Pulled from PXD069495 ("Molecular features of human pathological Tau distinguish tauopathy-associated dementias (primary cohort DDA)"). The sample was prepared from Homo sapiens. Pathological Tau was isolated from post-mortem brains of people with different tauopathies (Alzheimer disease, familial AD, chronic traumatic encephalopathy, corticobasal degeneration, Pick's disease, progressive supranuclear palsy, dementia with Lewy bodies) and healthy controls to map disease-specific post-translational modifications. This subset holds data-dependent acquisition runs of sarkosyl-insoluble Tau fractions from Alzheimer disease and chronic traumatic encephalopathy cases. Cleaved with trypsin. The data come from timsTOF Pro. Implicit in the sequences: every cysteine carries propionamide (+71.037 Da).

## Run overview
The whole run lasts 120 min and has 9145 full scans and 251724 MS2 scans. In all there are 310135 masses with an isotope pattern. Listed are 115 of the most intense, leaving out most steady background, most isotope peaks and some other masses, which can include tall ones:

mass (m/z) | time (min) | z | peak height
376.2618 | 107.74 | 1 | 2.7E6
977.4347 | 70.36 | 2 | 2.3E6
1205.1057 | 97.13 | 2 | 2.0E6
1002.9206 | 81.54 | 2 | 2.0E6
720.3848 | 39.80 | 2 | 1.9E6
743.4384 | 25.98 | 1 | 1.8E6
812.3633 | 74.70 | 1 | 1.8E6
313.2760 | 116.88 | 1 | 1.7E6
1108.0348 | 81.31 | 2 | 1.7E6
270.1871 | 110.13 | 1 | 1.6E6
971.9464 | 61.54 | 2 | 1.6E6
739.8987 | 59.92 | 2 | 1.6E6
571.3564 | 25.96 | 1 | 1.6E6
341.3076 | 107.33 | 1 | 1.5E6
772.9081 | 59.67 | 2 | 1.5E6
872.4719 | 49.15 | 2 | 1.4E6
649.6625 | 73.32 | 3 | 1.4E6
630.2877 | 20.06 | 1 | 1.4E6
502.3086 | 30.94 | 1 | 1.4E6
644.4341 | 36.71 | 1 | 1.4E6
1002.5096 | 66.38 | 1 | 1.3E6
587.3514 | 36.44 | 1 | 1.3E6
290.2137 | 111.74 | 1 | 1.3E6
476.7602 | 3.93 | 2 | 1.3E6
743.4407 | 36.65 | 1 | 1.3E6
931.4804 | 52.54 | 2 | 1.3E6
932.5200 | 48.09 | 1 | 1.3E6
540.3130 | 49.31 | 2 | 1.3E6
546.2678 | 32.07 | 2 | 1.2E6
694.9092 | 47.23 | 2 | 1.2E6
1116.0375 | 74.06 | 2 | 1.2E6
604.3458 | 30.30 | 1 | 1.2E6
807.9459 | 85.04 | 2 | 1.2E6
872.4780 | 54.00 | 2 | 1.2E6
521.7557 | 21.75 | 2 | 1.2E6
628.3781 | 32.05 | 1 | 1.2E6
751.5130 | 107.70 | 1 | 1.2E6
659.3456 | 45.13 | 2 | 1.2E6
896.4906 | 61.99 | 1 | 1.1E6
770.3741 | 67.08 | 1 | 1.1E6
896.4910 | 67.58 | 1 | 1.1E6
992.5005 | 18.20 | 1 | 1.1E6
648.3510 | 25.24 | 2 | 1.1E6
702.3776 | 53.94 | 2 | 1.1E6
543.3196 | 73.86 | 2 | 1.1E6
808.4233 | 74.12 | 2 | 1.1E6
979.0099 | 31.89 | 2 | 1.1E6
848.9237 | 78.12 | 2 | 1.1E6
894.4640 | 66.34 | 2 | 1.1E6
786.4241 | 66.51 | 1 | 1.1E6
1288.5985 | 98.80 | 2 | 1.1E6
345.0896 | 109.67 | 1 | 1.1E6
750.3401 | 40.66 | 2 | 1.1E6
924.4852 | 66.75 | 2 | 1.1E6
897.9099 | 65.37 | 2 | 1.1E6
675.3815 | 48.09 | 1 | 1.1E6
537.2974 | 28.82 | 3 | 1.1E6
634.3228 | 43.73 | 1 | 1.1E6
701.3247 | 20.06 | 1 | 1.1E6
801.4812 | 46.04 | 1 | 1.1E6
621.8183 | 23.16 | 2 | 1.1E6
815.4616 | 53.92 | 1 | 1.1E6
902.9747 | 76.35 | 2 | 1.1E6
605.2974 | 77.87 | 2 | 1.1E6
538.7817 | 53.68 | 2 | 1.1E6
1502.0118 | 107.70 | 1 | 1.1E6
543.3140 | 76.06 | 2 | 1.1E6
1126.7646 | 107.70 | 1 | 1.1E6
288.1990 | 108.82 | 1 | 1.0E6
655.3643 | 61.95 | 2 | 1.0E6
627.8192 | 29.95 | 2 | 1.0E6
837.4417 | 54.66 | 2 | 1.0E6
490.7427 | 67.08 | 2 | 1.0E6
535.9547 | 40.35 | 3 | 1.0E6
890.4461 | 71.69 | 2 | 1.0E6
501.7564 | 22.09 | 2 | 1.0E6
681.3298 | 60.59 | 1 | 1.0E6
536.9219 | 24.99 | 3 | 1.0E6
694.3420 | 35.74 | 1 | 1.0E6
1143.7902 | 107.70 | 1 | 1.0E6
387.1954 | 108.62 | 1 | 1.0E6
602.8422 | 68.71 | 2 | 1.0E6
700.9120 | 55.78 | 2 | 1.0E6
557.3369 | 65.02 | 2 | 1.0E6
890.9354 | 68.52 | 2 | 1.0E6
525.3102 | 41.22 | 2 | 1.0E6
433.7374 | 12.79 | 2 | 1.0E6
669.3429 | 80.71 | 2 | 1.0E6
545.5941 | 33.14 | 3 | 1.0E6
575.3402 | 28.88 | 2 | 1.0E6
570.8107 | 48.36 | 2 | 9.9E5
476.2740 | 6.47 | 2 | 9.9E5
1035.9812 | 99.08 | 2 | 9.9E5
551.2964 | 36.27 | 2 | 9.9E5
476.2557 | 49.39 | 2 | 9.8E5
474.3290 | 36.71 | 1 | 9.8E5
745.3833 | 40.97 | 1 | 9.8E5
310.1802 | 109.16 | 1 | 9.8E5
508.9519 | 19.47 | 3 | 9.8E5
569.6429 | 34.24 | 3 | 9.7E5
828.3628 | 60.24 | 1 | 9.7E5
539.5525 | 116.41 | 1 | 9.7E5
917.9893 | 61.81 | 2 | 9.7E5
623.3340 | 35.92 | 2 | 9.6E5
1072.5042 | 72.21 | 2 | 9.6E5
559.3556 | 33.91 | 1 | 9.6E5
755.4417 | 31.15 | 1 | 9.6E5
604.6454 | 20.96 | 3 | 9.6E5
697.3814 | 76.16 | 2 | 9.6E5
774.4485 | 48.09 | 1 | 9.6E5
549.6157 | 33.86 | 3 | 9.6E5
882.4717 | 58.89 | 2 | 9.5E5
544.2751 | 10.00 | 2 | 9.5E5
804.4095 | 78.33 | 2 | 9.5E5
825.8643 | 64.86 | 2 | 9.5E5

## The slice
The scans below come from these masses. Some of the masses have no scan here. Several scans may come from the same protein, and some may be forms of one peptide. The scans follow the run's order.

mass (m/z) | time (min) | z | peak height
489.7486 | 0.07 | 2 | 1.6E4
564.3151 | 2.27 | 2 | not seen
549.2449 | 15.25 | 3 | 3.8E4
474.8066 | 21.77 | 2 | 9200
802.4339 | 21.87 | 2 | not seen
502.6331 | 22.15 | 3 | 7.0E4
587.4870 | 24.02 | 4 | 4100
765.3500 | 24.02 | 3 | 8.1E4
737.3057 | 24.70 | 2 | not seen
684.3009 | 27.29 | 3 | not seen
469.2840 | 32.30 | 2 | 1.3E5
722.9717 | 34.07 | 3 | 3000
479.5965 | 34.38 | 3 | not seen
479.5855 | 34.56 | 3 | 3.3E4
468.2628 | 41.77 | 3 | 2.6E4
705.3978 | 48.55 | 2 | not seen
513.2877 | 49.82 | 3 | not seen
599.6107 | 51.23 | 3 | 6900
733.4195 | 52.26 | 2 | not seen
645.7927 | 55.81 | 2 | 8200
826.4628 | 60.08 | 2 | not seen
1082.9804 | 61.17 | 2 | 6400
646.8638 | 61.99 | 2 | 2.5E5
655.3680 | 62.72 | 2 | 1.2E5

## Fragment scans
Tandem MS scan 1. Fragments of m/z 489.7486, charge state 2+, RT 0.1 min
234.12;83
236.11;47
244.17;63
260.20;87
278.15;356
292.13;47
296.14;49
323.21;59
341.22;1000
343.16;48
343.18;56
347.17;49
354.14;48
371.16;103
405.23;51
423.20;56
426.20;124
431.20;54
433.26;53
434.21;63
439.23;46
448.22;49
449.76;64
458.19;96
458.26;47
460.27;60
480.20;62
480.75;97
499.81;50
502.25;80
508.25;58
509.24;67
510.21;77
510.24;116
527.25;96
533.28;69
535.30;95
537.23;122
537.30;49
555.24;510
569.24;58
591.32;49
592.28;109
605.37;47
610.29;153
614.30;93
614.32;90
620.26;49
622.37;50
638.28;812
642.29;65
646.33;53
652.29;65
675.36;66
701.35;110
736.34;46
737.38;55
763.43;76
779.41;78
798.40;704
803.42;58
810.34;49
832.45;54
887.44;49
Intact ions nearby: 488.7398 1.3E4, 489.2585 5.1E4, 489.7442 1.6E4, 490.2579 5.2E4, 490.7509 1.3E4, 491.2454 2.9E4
Assigned peaks: 244.17 = y2 +PK; 341.22 = y3 +P; 614.32 = y6 +SGE; 701.35 = y7 +S; 798.40 = y8 +P; 448.22 = y9 2+ +P; 278.15 = b3 +T[Dehydrated]PP; 509.24 = b6 +SSG; 638.28 = b7 +E; 323.21 = y3-H2O; 439.23 = y9-H2O 2+; 347.17 = b4-H2O; 620.26 = b7-H2O; 610.29 = a7; 426.20 = int. PPSSG; 458.19 = int. PSSGE; 555.24 = int. PPSSGE
ID: T[Dehydrated]PPSSGEPPK
P(correct): 0.90
Protein: Microtubule-associated protein tau (MAPT, P10636)

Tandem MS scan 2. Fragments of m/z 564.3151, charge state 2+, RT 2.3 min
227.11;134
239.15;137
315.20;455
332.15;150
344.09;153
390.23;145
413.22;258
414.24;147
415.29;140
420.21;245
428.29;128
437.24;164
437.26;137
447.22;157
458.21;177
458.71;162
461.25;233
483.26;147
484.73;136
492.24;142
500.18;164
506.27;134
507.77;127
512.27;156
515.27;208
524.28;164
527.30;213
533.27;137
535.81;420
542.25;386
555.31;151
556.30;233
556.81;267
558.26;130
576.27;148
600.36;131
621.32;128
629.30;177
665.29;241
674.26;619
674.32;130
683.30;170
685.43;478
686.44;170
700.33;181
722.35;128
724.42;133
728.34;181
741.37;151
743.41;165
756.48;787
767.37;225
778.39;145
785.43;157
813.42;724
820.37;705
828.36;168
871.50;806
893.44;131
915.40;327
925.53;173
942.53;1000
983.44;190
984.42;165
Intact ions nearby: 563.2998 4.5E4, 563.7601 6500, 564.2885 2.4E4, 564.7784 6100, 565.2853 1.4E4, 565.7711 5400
Assigned peaks: 315.20 = y3 +PAK; 428.29 = y4 +I; 685.43 = y6 +TR; 756.48 = y7 +A; 871.50 = y8 +N[Deamidated]; 942.53 = y9 +A; 535.81 = y10 2+ +Q; 700.33 = b7; 813.42 = b8 +I; 925.53 = y9-NH3; 527.30 = y10-NH3 2+; 683.30 = b7-NH3; 893.44 = b9-NH3; 447.22 = b9-NH3 2+; 785.43 = a8; 555.31 = p-H2O 2+
ID: GQAN[Deamidated]ATRIPAK
P(correct): 0.99
Protein: Microtubule-associated protein tau (MAPT, P10636)

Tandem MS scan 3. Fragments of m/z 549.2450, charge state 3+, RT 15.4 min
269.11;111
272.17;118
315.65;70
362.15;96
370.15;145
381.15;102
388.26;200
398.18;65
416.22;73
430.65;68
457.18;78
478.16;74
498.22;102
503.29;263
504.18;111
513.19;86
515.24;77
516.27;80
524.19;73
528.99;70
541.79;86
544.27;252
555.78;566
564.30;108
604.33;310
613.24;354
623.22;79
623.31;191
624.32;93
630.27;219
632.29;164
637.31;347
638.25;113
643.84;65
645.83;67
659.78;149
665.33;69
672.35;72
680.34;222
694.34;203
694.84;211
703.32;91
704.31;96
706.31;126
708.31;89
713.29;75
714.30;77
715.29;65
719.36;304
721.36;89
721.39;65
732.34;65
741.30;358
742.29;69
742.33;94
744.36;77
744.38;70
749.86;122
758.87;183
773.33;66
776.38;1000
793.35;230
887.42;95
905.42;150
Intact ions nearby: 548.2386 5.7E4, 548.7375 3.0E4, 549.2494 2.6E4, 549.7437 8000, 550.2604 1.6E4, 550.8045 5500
Assigned peaks: 388.26 = y4; 503.29 = y5 +D; 604.33 = y6 +T; 719.36 = y7 +D; 776.38 = y8 +G; 905.42 = y9 +E; 370.15 = b3 +TMH; 498.22 = b4 +Q; 613.24 = b5 +D; 741.30 = b6 +Q; 887.42 = y9-H2O; 362.15 = b6-H2O 2+; 381.15 = int. HQD
ID: TMHQDQEGDTDAGLK
P(correct): 0.99
Protein: Microtubule-associated protein tau (MAPT, P10636)

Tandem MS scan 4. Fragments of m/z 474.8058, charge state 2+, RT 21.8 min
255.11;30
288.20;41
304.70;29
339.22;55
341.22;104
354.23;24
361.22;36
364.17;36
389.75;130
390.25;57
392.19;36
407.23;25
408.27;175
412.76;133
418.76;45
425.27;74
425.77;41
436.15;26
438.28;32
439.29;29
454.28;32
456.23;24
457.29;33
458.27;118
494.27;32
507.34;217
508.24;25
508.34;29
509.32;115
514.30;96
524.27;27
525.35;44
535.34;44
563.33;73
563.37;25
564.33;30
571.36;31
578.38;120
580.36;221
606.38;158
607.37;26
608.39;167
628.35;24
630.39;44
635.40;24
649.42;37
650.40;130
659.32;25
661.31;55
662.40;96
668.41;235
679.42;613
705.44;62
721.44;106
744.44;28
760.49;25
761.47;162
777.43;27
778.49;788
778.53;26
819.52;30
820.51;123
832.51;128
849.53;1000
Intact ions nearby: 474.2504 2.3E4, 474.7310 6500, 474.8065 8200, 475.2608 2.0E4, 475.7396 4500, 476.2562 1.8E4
Assigned peaks: 341.22 = y3 +PPK; 580.36 = y5 +RT[Dehydrated]; 679.42 = y6 +V; 778.49 = y7 +V; 389.75 = y7 2+; 849.53 = y8 +A; 425.27 = y8 2+; 525.35 = b5; 608.39 = b6 +T[Dehydrated]; 304.70 = b6 2+; 705.44 = b7 +P; 407.23 = y4-NH3; 563.33 = y5-NH3; 662.40 = y6-NH3; 760.49 = y7-H2O; 761.47 = y7-NH3; 832.51 = y8-NH3; 507.34 = b5-H2O; 438.28 = int. VVRT[Dehydrated]
ID: VAVVRT[Dehydrated]PPK
P(correct): 0.90
Protein: Microtubule-associated protein tau (MAPT, P10636)

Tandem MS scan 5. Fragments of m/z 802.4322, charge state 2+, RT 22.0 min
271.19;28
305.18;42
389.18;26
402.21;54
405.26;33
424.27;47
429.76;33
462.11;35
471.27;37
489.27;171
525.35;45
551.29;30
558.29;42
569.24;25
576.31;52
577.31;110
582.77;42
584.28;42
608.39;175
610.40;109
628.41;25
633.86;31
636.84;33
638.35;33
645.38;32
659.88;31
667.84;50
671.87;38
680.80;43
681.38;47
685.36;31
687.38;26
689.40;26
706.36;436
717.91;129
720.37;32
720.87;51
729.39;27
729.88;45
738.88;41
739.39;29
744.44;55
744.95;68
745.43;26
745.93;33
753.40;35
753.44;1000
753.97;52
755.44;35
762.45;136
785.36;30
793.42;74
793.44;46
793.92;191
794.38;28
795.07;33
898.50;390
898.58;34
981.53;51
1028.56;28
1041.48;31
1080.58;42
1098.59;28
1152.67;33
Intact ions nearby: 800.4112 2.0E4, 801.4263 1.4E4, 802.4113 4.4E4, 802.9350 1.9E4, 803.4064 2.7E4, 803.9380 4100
Assigned peaks: 305.18 = y3 +SAK; 489.27 = y5 +PS; 576.31 = y6 +S; 898.50 = y9 +PPK; 667.84 = y12 2+ +VRT[Phospho]; 525.35 = b5; 706.36 = b6 +T[Phospho]; 402.21 = b7 2+ +P; 1028.56 = b9 +PK; 558.29 = b10 2+ +S; 729.39 = b14 2+; 687.38 = y7-NH3; 981.53 = y10-H3PO4; 608.39 = b6-H3PO4; 720.37 = b14-H2O 2+; 720.87 = b14-NH3 2+; 753.44 = p-H3PO4 2+; 793.42 = p-H2O 2+; 793.92 = p-NH3 2+; 729.88 = b14 2+ isotope
ID: VAVVRT[Phospho]PPKSPSSAK
P(correct): 0.99
Protein: Microtubule-associated protein tau (MAPT, P10636)

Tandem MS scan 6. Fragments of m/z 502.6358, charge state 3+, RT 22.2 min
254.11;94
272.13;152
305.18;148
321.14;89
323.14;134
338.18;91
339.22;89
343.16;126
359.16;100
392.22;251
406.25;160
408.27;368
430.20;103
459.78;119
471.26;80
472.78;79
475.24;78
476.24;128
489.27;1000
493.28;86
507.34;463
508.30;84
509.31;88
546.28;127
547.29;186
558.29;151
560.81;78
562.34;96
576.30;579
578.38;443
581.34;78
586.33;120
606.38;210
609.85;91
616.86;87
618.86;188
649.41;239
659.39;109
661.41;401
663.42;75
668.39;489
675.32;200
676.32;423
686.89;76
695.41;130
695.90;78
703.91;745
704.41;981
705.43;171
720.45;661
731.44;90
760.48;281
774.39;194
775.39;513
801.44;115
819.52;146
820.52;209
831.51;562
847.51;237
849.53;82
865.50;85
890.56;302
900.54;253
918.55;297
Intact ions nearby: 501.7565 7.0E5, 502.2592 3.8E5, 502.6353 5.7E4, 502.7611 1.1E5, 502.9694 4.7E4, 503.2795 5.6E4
Relative to scan 4, this peptide measures about 557.29 Da heavier. The peaks in common include scan 4's b7. Shifted by that mass, divided by the ion's charge: that scan's y7 2+ to 668.39 (y13 2+ here), y8 2+ to 703.91 (y14 2+ here).
Assigned peaks: 305.18 = y3 +SAK; 392.22 = y4 +S; 489.27 = y5 +P; 576.30 = y6 +S; 801.44 = y8 +PK; 618.86 = y12 2+; 668.39 = y13 2+ +V; 703.91 = y14 2+ +A; 705.43 = b7; 509.31 = b10 2+ +PKS; 471.26 = y5-H2O; 558.29 = y6-H2O; 560.81 = y11-NH3 2+; 609.85 = y12-H2O 2+; 659.39 = y13-H2O 2+; 695.41 = y14-NH3 2+; 507.34 = b5-H2O; 704.41 = y14 2+ isotope
ID: VAVVRT[Dehydrated]PPKSPSSAK
P(correct): 0.70
Alternatives: none of these [0.30]
Protein: Microtubule-associated protein tau (MAPT, P10636), if the peptide is right

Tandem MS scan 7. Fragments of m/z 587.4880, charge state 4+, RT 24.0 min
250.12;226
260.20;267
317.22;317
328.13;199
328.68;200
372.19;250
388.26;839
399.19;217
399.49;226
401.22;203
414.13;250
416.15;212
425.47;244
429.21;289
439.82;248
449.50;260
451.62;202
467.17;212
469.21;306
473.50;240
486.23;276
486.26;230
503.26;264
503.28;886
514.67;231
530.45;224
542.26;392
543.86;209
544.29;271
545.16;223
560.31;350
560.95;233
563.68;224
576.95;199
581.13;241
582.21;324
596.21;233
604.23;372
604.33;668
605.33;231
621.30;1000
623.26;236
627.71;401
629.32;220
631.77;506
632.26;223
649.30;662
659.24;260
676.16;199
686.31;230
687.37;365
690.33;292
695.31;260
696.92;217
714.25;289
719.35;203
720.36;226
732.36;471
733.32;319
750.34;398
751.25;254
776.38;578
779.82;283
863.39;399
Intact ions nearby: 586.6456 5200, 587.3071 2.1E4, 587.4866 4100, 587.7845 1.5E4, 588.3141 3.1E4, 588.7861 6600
Compared with scan 3, this peptide measures about 701.21 Da heavier. The peaks in common include scan 3's y4, y5, y6, y7 and y8.
Assigned peaks: 260.20 = y2 +LK; 317.22 = y3 +G; 388.26 = y4 +A; 503.28 = y5 +D; 604.33 = y6 +T; 719.35 = y7 +D; 776.38 = y8 +G; 659.24 = y18 3+; 372.19 = b3 +KDQ; 429.21 = b4 +G; 486.23 = b5 +G; 649.30 = b6 +Y; 750.34 = b7 +T; 695.31 = b12 2+; 486.26 = y5-NH3; 469.21 = b5-NH3; 632.26 = b6-NH3; 733.32 = b7-NH3; 863.39 = b8-H2O; 401.22 = a4; 621.30 = a6
ID: KDQGGYTMHQDQEGDTDAGLK with an iron(III) ion in place of three protons (+52.911 Da); the site is not settled
P(correct): 0.90
Protein: Microtubule-associated protein tau (MAPT, P10636)

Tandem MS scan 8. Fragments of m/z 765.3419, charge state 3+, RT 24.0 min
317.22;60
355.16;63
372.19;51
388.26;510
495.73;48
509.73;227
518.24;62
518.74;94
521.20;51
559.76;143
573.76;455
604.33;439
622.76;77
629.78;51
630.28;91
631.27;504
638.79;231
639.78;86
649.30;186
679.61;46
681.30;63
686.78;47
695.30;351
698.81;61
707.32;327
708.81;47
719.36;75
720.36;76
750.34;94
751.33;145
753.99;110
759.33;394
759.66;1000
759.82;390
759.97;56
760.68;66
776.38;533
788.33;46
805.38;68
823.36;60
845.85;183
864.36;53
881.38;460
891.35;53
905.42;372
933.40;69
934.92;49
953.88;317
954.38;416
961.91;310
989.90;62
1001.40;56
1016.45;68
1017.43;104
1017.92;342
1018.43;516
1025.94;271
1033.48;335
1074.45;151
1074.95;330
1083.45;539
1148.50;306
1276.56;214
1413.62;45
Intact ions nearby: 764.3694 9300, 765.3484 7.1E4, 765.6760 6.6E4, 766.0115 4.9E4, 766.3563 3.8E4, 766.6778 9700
Relative to scan 7, this peptide measures about 52.92 Da lighter. Shared peaks include scan 7's b6, b7, b12 2+, y3, y4, y6, y7 and y8.
Assigned peaks: 317.22 = y3 +GLK; 388.26 = y4 +A; 604.33 = y6 +TD; 719.36 = y7 +D; 776.38 = y8 +G; 905.42 = y9 +E; 1033.48 = y10 +Q; 1148.50 = y11 +D; 1276.56 = y12 +Q; 638.79 = y12 2+; 1413.62 = y13 +H; 707.32 = y13 2+; 823.36 = y15 2+ +TM; 933.40 = y17 2+ +GY; 961.91 = y18 2+ +G; 1025.94 = y19 2+ +Q; 1083.45 = y20 2+ +D; 372.19 = b3 +KDQ; 649.30 = b6 +GGY; 750.34 = b7 +T; 881.38 = b8 +M; 1018.43 = b9 +H; 509.73 = b9 2+; 573.76 = b10 2+ +Q; 631.27 = b11 2+ +D; 695.30 = b12 2+ +Q; 759.82 = b13 2+ +E; 788.33 = b14 2+ +G; 845.85 = b15 2+ +D; 953.88 = b17 2+ +TD; 1017.92 = b19 2+ +AG; 1074.45 = b20 2+ +L; 1016.45 = y10-NH3; 629.78 = y12-H2O 2+; 630.28 = y12-NH3 2+; 698.81 = y13-NH3 2+; 1017.43 = y19-NH3 2+; 1074.95 = y20-NH3 2+; 355.16 = b3-NH3; 864.36 = b8-NH3; 1001.40 = b9-NH3; 622.76 = b11-NH3 2+; 686.78 = b12-NH3 2+; 759.33 = p-H2O 3+; 759.66 = p-NH3 3+; 954.38 = b17 2+ isotope
ID: KDQGGYTMHQDQEGDTDAGLK
P(correct): 0.99
Protein: Microtubule-associated protein tau (MAPT, P10636)

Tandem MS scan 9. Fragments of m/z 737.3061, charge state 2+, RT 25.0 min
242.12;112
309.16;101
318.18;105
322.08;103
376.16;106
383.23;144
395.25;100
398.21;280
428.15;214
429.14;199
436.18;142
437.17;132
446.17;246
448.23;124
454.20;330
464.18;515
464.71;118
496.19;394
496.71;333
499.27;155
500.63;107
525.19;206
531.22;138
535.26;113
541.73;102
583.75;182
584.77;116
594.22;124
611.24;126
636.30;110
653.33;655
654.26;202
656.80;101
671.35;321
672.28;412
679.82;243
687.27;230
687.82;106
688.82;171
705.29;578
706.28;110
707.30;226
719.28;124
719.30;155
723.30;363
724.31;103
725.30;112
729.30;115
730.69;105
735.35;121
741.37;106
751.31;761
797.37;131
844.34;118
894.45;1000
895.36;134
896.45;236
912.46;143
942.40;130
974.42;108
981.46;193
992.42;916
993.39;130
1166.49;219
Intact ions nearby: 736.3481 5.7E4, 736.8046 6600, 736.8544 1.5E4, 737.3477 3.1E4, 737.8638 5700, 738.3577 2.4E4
Assigned peaks: 496.19 = y4; 654.26 = y6 +GT; 751.31 = y7 +P; 376.16 = y7 2+; 895.36 = y9 +GS; 992.42 = y10 +P; 496.71 = y10 2+; 1166.49 = y12 +SS; 583.75 = y12 2+; 723.30 = b8; 398.21 = y4-H3PO4; 499.27 = y5-H3PO4; 653.33 = y7-H3PO4; 797.37 = y9-H3PO4; 894.45 = y10-H3PO4; 974.42 = y10-H2O; 981.46 = y11-H3PO4; 531.22 = y11-H2O 2+; 464.18 = b5-H2O; 705.29 = b8-H2O; 322.08 = int. PGS[Phospho]
ID: SGYSSPGSPGTPGS[Phospho]R
P(correct): 0.98
Protein: Microtubule-associated protein tau (MAPT, P10636)

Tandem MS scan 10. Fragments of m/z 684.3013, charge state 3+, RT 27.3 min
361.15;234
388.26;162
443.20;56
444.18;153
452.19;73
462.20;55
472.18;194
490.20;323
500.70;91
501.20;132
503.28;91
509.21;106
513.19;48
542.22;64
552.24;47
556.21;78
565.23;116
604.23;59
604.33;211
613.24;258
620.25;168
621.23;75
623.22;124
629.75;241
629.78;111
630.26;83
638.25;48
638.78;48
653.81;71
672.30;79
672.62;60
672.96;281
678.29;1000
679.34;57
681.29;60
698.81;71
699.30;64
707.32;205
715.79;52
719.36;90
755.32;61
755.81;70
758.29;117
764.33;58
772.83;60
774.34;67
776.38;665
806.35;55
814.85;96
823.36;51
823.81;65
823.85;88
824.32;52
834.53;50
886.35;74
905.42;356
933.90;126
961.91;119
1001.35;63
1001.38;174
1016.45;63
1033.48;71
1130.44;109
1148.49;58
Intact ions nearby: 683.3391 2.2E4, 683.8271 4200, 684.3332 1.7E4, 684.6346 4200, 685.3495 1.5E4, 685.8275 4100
Compared with scan 8, this peptide measures about 243.12 Da lighter. The peaks in common include that scan's y8, y9, y10, y11, y12 2+, y13 2+, y15 2+ and y18 2+. Shifted by that mass, divided by the ion's charge: that scan's b8 to 638.25 (b6 here), b10 2+ to 452.19 (b8 2+ here).
Assigned peaks: 388.26 = y4; 503.28 = y5 +D; 604.33 = y6 +T; 719.36 = y7 +D; 776.38 = y8 +G; 905.42 = y9 +E; 1033.48 = y10 +Q; 1148.49 = y11 +D; 638.78 = y12 2+ +Q; 707.32 = y13 2+ +H; 772.83 = y14 2+ +M; 823.36 = y15 2+ +T; 961.91 = y18 2+ +GGY; 638.25 = b6; 452.19 = b8 2+ +HQ; 1016.45 = y10-NH3; 629.78 = y12-H2O 2+; 698.81 = y13-NH3 2+; 764.33 = y14-NH3 2+; 814.85 = y15-NH3 2+; 490.20 = b5-NH3; 620.25 = b6-H2O; 621.23 = b6-NH3; 758.29 = b7-NH3; 886.35 = b8-NH3; 1001.38 = b9-NH3; 500.70 = b9-H2O 2+; 501.20 = b9-NH3 2+; 565.23 = b10-NH3 2+; 629.75 = b11-NH3 2+; 823.81 = b15-NH3 2+; 678.29 = p-H2O 3+
ID: QGGYTMHQDQEGDTDAGLK
P(correct): 0.99
Protein: Microtubule-associated protein tau (MAPT, P10636)

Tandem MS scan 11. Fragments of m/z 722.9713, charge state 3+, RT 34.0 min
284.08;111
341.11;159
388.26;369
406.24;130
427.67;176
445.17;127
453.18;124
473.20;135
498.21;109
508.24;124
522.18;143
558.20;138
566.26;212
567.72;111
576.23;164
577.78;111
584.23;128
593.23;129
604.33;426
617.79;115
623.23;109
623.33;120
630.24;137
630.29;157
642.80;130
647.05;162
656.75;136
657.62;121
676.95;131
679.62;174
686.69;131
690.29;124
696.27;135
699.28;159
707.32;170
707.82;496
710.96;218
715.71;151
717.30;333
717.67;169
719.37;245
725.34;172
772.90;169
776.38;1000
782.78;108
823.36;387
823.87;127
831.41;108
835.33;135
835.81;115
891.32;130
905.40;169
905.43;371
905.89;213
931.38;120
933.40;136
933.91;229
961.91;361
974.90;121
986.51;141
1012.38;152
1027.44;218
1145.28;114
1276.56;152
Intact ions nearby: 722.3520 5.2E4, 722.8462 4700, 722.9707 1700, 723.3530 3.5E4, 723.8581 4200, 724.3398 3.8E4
Relative to scan 10, this peptide measures about 116.01 Da heavier. Recurring here: that scan's y4, y6, y7, y8, y9, y13 2+, y15 2+ and y18 2+.
Assigned peaks: 388.26 = y4; 604.33 = y6 +TD; 719.37 = y7 +D; 776.38 = y8 +G; 905.43 = y9 +E; 1276.56 = y12 +QDQ; 707.32 = y13 2+ +H; 823.36 = y15 2+ +TM; 933.40 = y17 2+ +GY; 961.91 = y18 2+ +G; 522.18 = b5; 623.23 = b6 +T; 891.32 = b8 +MH; 696.27 = b12 2+; 508.24 = y10-H2O 2+; 284.08 = b3-H2O; 341.11 = b4-H2O; 717.30 = p-NH3 3+; 453.18 = int. GYTM; 933.91 = y17 2+ isotope
ID: DQ[Deamidated]GGYTMHQDQEGDTDAGLK
P(correct): 0.95
Protein: Microtubule-associated protein tau (MAPT, P10636)

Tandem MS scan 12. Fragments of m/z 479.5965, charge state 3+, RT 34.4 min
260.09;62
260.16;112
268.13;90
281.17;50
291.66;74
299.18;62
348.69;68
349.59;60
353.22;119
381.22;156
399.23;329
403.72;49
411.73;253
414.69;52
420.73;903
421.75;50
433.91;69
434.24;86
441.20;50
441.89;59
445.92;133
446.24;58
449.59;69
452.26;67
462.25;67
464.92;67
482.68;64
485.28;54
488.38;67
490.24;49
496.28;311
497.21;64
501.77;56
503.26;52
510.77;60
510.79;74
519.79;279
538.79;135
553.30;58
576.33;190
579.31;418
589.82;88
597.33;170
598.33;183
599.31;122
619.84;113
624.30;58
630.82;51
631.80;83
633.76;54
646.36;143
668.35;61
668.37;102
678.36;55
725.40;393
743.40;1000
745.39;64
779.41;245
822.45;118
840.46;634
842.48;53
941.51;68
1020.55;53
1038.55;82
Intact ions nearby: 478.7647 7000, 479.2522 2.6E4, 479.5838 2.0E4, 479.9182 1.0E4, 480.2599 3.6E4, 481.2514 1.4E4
Assigned peaks: 260.16 = y2 +P[Oxidation]K; 646.36 = y5 +TRE; 743.40 = y6 +P; 840.46 = y7 +P; 420.73 = y7 2+; 941.51 = y8 +T; 1038.55 = y9 +P; 519.79 = y9 2+; 576.33 = y10 2+ +L; 619.84 = y11 2+ +S; 668.37 = y12 2+ +P; 445.92 = y12 3+; 399.23 = b4; 496.28 = b5 +P; 597.33 = b6 +T; 725.40 = y6-H2O; 822.45 = y7-H2O; 411.73 = y7-H2O 2+; 462.25 = y8-H2O 2+; 1020.55 = y9-H2O; 510.77 = y9-H2O 2+; 268.13 = b3-H2O; 381.22 = b4-H2O; 579.31 = b6-H2O
ID: TPSLPTPPTREP[Oxidation]K
P(correct): 0.70
Alternatives: none of these [0.30]
Protein: Microtubule-associated protein tau (MAPT, P10636), if the peptide is right

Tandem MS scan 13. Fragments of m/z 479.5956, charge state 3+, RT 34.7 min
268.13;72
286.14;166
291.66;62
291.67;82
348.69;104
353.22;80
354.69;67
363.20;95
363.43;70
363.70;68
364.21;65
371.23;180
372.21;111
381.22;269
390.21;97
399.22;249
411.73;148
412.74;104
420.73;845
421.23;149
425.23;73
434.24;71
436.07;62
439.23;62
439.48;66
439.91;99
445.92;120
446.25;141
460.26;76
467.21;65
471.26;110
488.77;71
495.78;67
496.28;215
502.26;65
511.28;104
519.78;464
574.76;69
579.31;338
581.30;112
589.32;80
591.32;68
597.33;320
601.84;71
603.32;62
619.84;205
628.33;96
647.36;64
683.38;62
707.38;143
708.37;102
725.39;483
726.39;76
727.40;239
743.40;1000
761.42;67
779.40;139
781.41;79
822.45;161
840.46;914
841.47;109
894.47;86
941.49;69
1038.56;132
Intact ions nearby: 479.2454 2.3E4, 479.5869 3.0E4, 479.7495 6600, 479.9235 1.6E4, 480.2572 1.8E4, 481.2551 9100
Assigned peaks: 743.40 = y6; 372.21 = y6 2+; 840.46 = y7 +P; 420.73 = y7 2+; 941.49 = y8 +T; 471.26 = y8 2+; 1038.56 = y9 +P; 519.78 = y9 2+; 619.84 = y11 2+ +SL; 286.14 = b3 +TPS; 399.22 = b4 +L; 496.28 = b5 +P; 597.33 = b6 +T; 589.32 = b11 2+; 628.33 = y5-H2O; 725.39 = y6-H2O; 726.39 = y6-NH3; 363.20 = y6-H2O 2+; 363.70 = y6-NH3 2+; 822.45 = y7-H2O; 411.73 = y7-H2O 2+; 268.13 = b3-H2O; 381.22 = b4-H2O; 579.31 = b6-H2O; 371.23 = a4; 581.30 = int. PPTRE
ID: TPSLPTPPTREP[Oxidation]K
P(correct): 0.35
Alternatives: TPSLPTPP[Oxidation]TREPK [0.25]; none of these [0.40]
Localization is not certain.
Protein: Microtubule-associated protein tau (MAPT, P10636), if the peptide is right

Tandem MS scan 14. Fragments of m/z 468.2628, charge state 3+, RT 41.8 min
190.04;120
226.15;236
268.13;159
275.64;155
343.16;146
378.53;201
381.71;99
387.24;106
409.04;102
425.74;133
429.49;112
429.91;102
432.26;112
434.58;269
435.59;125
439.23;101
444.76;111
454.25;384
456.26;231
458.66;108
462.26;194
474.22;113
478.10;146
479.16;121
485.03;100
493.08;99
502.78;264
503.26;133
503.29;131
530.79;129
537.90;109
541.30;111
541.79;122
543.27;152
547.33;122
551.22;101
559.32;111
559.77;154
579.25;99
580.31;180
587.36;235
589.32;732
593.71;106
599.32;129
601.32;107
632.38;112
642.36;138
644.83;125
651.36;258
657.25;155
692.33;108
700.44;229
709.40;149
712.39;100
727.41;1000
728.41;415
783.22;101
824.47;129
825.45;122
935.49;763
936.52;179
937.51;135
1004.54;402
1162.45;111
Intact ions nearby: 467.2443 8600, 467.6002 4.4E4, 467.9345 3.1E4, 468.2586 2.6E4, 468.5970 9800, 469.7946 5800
Assigned peaks: 727.41 = y6; 824.47 = y7 +P; 454.25 = y8 2+ +T[Dehydrated]; 1004.54 = y9 +P; 502.78 = y9 2+; 559.32 = y10 2+ +L; 651.36 = y12 2+ +PS; 434.58 = y12 3+; 580.31 = b11 2+; 709.40 = y6-H2O; 642.36 = y12-H2O 2+; 462.26 = p-H2O 3+
ID: TPSLPT[Dehydrated]PPTREPK
P(correct): 0.90
Protein: Microtubule-associated protein tau (MAPT, P10636)

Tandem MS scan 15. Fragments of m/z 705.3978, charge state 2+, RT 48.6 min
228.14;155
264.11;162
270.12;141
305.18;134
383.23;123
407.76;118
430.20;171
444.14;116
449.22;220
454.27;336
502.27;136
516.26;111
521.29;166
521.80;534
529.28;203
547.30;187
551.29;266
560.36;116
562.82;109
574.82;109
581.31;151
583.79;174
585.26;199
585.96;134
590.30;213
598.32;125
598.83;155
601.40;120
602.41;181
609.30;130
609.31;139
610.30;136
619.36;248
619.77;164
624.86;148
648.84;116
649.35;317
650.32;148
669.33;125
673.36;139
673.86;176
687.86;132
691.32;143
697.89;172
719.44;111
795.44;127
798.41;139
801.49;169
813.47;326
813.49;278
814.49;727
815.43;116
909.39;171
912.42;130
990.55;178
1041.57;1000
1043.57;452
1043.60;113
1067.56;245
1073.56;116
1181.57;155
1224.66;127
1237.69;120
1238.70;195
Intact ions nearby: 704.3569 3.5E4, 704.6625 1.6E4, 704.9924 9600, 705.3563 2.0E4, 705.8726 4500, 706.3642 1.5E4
Assigned peaks: 601.40 = y5; 813.49 = y7 +PD; 1041.57 = y9 +PM; 521.29 = y9 2+; 1237.69 = y11 +PV; 619.36 = y11 2+
ID: TAPVPMPDLKNVK
P(correct): 0.65
Alternatives: none of these [0.35]
Protein: Microtubule-associated protein tau (MAPT, P10636), if the peptide is right

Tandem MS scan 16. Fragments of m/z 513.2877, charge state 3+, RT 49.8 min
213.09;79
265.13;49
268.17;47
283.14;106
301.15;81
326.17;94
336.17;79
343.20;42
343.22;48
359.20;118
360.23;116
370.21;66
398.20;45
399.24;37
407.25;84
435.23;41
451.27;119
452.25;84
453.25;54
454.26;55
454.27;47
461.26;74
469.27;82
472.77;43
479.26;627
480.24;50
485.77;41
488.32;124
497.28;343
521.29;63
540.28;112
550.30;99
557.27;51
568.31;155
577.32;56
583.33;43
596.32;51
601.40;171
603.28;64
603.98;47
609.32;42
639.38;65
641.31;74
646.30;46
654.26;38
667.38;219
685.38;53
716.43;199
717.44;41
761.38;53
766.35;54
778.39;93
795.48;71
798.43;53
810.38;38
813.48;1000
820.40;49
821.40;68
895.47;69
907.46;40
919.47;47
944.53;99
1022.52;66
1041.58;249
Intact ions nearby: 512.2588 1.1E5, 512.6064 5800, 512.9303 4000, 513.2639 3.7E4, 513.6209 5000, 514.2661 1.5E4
Assigned peaks: 360.23 = y3 +NVK; 488.32 = y4 +K; 601.40 = y5 +L; 716.43 = y6 +D; 813.48 = y7 +P; 407.25 = y7 2+; 944.53 = y8 +M; 472.77 = y8 2+; 1041.58 = y9 +P; 521.29 = y9 2+; 301.15 = b3 +QTA; 398.20 = b4 +P; 497.28 = b5 +V; 343.20 = y3-NH3; 795.48 = y7-H2O; 213.09 = b2-NH3; 283.14 = b3-H2O; 479.26 = b5-H2O; 480.24 = b5-NH3; 370.21 = a4; 268.17 = int. APV; 326.17 = int. PDL; 568.31 = int. PDLKN; 667.38 = int. PDLKNV
ID: QTAPVPMPDLKNVK
P(correct): 0.99
Protein: Microtubule-associated protein tau (MAPT, P10636)

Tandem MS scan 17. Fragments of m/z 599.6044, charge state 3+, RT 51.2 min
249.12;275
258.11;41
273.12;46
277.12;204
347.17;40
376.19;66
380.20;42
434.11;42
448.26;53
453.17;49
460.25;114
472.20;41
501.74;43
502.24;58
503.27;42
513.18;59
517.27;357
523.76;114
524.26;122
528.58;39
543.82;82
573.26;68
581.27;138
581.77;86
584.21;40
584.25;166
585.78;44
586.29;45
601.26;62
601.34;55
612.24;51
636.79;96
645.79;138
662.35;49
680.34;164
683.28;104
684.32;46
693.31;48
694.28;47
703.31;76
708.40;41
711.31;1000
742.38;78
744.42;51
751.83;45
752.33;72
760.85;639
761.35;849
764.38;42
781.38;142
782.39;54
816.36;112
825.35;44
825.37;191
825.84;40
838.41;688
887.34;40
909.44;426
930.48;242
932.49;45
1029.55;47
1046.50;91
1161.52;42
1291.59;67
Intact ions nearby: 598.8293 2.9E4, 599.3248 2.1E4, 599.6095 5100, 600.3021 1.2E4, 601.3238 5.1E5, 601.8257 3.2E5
Assigned peaks: 347.17 = y3 +GDR; 460.25 = y4 +L; 517.27 = y5 +G; 680.34 = y6 +Y; 781.38 = y7 +T; 838.41 = y8 +G; 909.44 = y9 +A; 1046.50 = y10 +H; 523.76 = y10 2+; 1161.52 = y11 +D; 581.27 = y11 2+; 645.79 = y12 2+ +E; 711.31 = y13 2+ +M; 760.85 = y14 2+ +V; 825.37 = y15 2+ +E; 277.12 = b2 +FE; 376.19 = b3 +V; 273.12 = y2-NH3; 636.79 = y12-H2O 2+; 751.83 = y14-H2O 2+; 752.33 = y14-NH3 2+; 816.36 = y15-H2O 2+; 249.12 = a2; 453.17 = int. EDHA; 513.18 = int. MEDH; 524.26 = y10 2+ isotope; 761.35 = y14 2+ isotope
ID: FEVMEDHAGTYGLGDR
P(correct): 0.99
Protein: Microtubule-associated protein tau (MAPT, P10636)

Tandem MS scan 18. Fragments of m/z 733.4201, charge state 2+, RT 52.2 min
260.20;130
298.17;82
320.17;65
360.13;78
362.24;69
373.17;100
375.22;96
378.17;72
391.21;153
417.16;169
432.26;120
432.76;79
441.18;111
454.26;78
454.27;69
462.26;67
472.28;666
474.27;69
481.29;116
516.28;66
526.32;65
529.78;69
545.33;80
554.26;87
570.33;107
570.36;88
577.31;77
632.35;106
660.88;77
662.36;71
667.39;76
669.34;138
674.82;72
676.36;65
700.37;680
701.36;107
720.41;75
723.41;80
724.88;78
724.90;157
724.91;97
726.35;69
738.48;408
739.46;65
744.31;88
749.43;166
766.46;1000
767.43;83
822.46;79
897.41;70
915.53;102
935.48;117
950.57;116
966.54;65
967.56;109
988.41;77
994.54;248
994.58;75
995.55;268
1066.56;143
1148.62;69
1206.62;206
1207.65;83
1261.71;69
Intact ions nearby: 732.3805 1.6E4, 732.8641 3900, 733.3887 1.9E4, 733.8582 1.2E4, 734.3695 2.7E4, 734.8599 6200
Assigned peaks: 260.20 = y2 +LK; 375.22 = y3 +D; 472.28 = y4 +P; 700.37 = y6 +PM; 570.33 = b5; 667.39 = b6 +P; 766.46 = b7 +V; 432.26 = b8 2+ +P; 994.54 = b9 +M; 1206.62 = b11 +PD; 454.27 = y4-H2O; 391.21 = y7-H2O 2+; 481.29 = b4-H2O; 749.43 = b7-NH3; 724.90 = p-NH3 2+; 441.18 = int. PMPD; 554.26 = int. PMPDL
ID: RLQTAPVPMPDLK
P(correct): 0.99
Protein: Microtubule-associated protein tau (MAPT, P10636)

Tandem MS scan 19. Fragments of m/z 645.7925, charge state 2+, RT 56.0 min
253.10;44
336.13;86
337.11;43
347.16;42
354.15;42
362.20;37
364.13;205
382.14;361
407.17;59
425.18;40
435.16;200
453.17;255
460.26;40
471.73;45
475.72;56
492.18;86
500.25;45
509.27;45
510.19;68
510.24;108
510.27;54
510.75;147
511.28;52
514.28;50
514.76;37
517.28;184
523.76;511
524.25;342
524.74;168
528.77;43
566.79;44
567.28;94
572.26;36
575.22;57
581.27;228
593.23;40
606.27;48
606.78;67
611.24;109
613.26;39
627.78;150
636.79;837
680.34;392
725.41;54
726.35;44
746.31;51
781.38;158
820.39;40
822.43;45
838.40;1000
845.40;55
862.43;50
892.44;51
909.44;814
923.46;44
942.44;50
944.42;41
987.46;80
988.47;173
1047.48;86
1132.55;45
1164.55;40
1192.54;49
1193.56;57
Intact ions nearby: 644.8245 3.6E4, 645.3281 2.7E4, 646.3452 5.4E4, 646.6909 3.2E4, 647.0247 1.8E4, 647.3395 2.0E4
Against scan 17, this peptide measures about 506.22 Da lighter. The peaks in common include that scan's y4, y5, y6, y7, y8, y9, y10 2+ and y11 2+.
Assigned peaks: 347.16 = y3 +GDR; 460.26 = y4 +L; 517.28 = y5 +G; 680.34 = y6 +Y; 781.38 = y7 +T; 838.40 = y8 +G; 909.44 = y9 +A; 523.76 = y10 2+ +H; 581.27 = y11 2+ +D; 382.14 = b3 +EDH; 453.17 = b4 +A; 510.19 = b5 +G; 611.24 = b6 +T; 944.42 = b9 +YGL; 500.25 = y5-NH3; 820.39 = y8-H2O; 572.26 = y11-H2O 2+; 364.13 = b3-H2O; 435.16 = b4-H2O; 492.18 = b5-H2O; 593.23 = b6-H2O; 407.17 = b8-H2O 2+; 354.15 = a3; 636.79 = p-H2O 2+
ID: EDHAGTYGLGDR
P(correct): 0.99
Protein: Microtubule-associated protein tau (MAPT, P10636)

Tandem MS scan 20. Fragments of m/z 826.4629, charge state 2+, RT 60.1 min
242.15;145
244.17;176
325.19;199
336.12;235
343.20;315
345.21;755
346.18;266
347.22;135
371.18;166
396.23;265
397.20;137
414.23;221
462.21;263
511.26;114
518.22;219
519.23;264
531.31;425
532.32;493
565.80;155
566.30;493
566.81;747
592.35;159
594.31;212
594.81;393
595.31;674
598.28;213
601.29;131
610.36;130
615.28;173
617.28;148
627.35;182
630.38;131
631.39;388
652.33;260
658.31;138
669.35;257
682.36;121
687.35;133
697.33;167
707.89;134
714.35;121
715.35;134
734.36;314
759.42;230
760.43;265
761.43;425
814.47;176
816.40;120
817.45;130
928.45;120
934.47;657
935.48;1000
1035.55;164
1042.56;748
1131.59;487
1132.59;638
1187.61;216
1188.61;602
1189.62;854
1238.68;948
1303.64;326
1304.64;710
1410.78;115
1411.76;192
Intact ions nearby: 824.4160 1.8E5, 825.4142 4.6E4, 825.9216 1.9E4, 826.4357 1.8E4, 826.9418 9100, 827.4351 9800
Assigned peaks: 814.47 = y7; 1042.56 = y9 +PM; 1238.68 = y11 +PV; 1410.78 = y13 +TA; 242.15 = b2 +LQ; 343.20 = b3 +T; 414.23 = b4 +A; 610.36 = b6 +PV; 325.19 = b3-H2O; 396.23 = b4-H2O; 397.20 = b4-NH3; 592.35 = b6-H2O; 817.45 = p-H2O 2+
ID: LQTAPVPMPDLKN[Deamidated]VK
P(correct): 0.45
Alternatives: none of these [0.55]
Protein: Microtubule-associated protein tau (MAPT, P10636), if the peptide is right

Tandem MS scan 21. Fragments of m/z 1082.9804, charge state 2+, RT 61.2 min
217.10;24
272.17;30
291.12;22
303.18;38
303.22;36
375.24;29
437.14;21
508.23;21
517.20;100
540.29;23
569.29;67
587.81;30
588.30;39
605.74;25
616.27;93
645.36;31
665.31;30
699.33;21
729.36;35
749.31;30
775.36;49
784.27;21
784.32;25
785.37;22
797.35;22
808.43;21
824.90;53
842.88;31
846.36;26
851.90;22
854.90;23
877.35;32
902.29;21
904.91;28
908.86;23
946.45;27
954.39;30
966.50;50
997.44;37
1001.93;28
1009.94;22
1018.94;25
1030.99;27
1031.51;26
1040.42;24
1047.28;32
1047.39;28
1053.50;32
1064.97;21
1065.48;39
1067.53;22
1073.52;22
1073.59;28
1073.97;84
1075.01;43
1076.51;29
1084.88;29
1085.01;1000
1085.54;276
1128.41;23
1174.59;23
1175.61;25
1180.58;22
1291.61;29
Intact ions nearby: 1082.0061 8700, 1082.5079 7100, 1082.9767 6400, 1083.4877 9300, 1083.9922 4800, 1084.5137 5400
Assigned peaks: 303.22 = y2 +RK; 645.36 = y6; 808.43 = y7 +Y; 966.50 = y9 +GT; 1174.59 = y11 +HA; 587.81 = y11 2+; 775.36 = y14 2+ +MED; 824.90 = y15 2+ +V; 517.20 = b4; 616.27 = b5 +V; 1128.41 = b9; 1009.94 = b18 2+; 1018.94 = y18-NH3 2+; 1073.97 = p-H2O 2+
ID: [Gln->pyro-Glu]-QEFEVMEDHAGTYGLGDRK
P(correct): 0.99
Protein: Microtubule-associated protein tau (MAPT, P10636)

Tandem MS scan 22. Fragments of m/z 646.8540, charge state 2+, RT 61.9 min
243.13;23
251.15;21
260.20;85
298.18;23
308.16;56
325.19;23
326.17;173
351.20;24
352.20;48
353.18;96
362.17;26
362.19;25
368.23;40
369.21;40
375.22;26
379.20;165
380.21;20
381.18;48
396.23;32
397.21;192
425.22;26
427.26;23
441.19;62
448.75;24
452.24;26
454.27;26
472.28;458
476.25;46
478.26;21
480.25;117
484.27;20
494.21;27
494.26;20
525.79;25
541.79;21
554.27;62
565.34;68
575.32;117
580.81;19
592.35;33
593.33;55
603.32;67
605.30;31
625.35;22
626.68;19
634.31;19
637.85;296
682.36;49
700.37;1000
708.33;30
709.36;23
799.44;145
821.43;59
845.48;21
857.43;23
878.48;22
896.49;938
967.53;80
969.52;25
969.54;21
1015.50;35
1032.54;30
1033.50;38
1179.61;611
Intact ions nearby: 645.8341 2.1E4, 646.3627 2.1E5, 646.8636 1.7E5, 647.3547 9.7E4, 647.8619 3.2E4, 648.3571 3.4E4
Against scan 18, this peptide measures about 173.13 Da lighter. The peaks in common include that scan's y2, y3, y4 and y6. Shifted by that mass: scan 18's b5 to 397.21 (b4 here), b6 to 494.26 (b5 here), b7 to 593.33 (b6 here), b11 to 1033.50 (b10 here).
Assigned peaks: 260.20 = y2 +LK; 375.22 = y3 +D; 472.28 = y4 +P; 603.32 = y5 +M; 700.37 = y6 +P; 799.44 = y7 +V; 896.49 = y8 +P; 448.75 = y8 2+; 967.53 = y9 +A; 484.27 = y9 2+; 1179.61 = y11 +Q[Ammonia-loss]T; 326.17 = b3 +LQ[Ammonia-loss]T; 397.21 = b4 +A; 494.26 = b5 +P; 593.33 = b6 +V; 821.43 = b8 +PM; 1033.50 = b10 +PD; 454.27 = y4-H2O; 682.36 = y6-H2O; 878.48 = y8-H2O; 525.79 = y10-H2O 2+; 308.16 = b3-H2O; 379.20 = b4-H2O; 476.25 = b5-H2O; 575.32 = b6-H2O; 1015.50 = b10-H2O; 298.18 = a3; 369.21 = a4; 565.34 = a6; 637.85 = p-H2O 2+; 381.18 = int. Q[Ammonia-loss]TAP; 425.22 = int. PVPM; 554.27 = int. PMPDL
ID: LQ[Ammonia-loss]TAPVPMPDLK
P(correct): 0.70
Alternatives: none of these [0.30]
Protein: Microtubule-associated protein tau (MAPT, P10636), if the peptide is right

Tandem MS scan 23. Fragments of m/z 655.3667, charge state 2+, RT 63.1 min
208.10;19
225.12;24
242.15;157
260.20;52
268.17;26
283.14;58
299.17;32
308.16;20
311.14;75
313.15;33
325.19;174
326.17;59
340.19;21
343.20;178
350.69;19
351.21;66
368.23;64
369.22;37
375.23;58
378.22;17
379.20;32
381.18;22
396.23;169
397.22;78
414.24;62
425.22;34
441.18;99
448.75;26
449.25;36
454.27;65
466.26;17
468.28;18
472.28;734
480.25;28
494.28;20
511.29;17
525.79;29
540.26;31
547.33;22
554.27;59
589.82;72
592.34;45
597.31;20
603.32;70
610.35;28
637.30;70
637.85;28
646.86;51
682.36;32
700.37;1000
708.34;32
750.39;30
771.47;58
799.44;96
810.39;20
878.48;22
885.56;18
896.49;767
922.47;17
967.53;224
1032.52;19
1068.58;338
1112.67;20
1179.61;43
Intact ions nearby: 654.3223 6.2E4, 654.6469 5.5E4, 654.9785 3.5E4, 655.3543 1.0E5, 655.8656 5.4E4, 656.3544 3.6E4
Against scan 18, this peptide measures about 156.11 Da lighter. Recurring here: scan 18's y2, y3, y4 and y6. Moved by the same mass: scan 18's b5 to 414.24 (b4 here), b6 to 511.29 (b5 here), b7 to 610.35 (b6 here).
Assigned peaks: 260.20 = y2 +LK; 375.23 = y3 +D; 472.28 = y4 +P; 603.32 = y5 +M; 700.37 = y6 +P; 350.69 = y6 2+; 799.44 = y7 +V; 896.49 = y8 +P; 448.75 = y8 2+; 967.53 = y9 +A; 1068.58 = y10 +T; 242.15 = b2 +LQ; 343.20 = b3 +T; 414.24 = b4 +A; 511.29 = b5 +P; 610.35 = b6 +V; 454.27 = y4-H2O; 682.36 = y6-H2O; 878.48 = y8-H2O; 525.79 = y10-H2O 2+; 1179.61 = y11-NH3; 589.82 = y11-H2O 2+; 225.12 = b2-NH3; 325.19 = b3-H2O; 326.17 = b3-NH3; 396.23 = b4-H2O; 592.34 = b6-H2O; 1032.52 = b10-H2O; 268.17 = int. APV; 369.22 = int. TAPV; 425.22 = int. PVPM; 441.18 = int. PMPD; 554.27 = int. PMPDL; 637.30 = int. PVPMPD
ID: LQTAPVPMPDLK
P(correct): 0.99
Protein: Microtubule-associated protein tau (MAPT, P10636)

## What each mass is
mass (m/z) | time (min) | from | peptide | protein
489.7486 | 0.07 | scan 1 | T[Dehydrated]PPSSGEPPK | MAPT
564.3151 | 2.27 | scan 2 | GQAN[Deamidated]ATRIPAK | MAPT
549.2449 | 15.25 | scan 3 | TMHQDQEGDTDAGLK | MAPT
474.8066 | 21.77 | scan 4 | VAVVRT[Dehydrated]PPK | MAPT
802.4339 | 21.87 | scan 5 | VAVVRT[Phospho]PPKSPSSAK | MAPT
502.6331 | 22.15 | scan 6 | VAVVRT[Dehydrated]PPKSPSSAK (uncertain) | MAPT, if the peptide is right
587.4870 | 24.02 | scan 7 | KDQGGYTMHQDQEGDTDAGLK with an iron(III) ion in place of three protons (+52.911 Da) (unlocalised) | MAPT
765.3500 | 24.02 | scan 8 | KDQGGYTMHQDQEGDTDAGLK | MAPT
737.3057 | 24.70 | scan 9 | SGYSSPGSPGTPGS[Phospho]R | MAPT
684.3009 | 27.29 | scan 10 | QGGYTMHQDQEGDTDAGLK | MAPT
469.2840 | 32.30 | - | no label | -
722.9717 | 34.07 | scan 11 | DQ[Deamidated]GGYTMHQDQEGDTDAGLK | MAPT
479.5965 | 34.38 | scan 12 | TPSLPTPPTREP[Oxidation]K (uncertain) | MAPT, if the peptide is right
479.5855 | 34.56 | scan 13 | TPSLPTPPTREP[Oxidation]K (only a guess) | MAPT, if the peptide is right
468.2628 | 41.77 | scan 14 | TPSLPT[Dehydrated]PPTREPK | MAPT
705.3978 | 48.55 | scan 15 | TAPVPMPDLKNVK (uncertain) | MAPT, if the peptide is right
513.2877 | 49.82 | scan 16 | QTAPVPMPDLKNVK | MAPT
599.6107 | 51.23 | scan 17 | FEVMEDHAGTYGLGDR | MAPT
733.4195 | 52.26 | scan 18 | RLQTAPVPMPDLK | MAPT
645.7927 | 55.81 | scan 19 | EDHAGTYGLGDR | MAPT
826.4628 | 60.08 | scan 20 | LQTAPVPMPDLKN[Deamidated]VK (only a guess) | MAPT, if the peptide is right
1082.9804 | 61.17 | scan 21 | [Gln->pyro-Glu]-QEFEVMEDHAGTYGLGDRK | MAPT
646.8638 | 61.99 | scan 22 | LQ[Ammonia-loss]TAPVPMPDLK (uncertain) | MAPT, if the peptide is right
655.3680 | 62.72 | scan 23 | LQTAPVPMPDLK | MAPT

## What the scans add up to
- Scans 1, 2, 3, 4, 5, 7, 8, 9, 10, 11, 14, 16, 17, 18, 19, 21 and 23: 16 peptides of Microtubule-associated protein tau (MAPT, P10636). These scans cover residues 6-44, 481-491, 498-507, 512-526, 529-541, 543-557 and 559-574 of its 758 residues. Scans 6, 12, 13, 15, 20 and 22 may belong here too.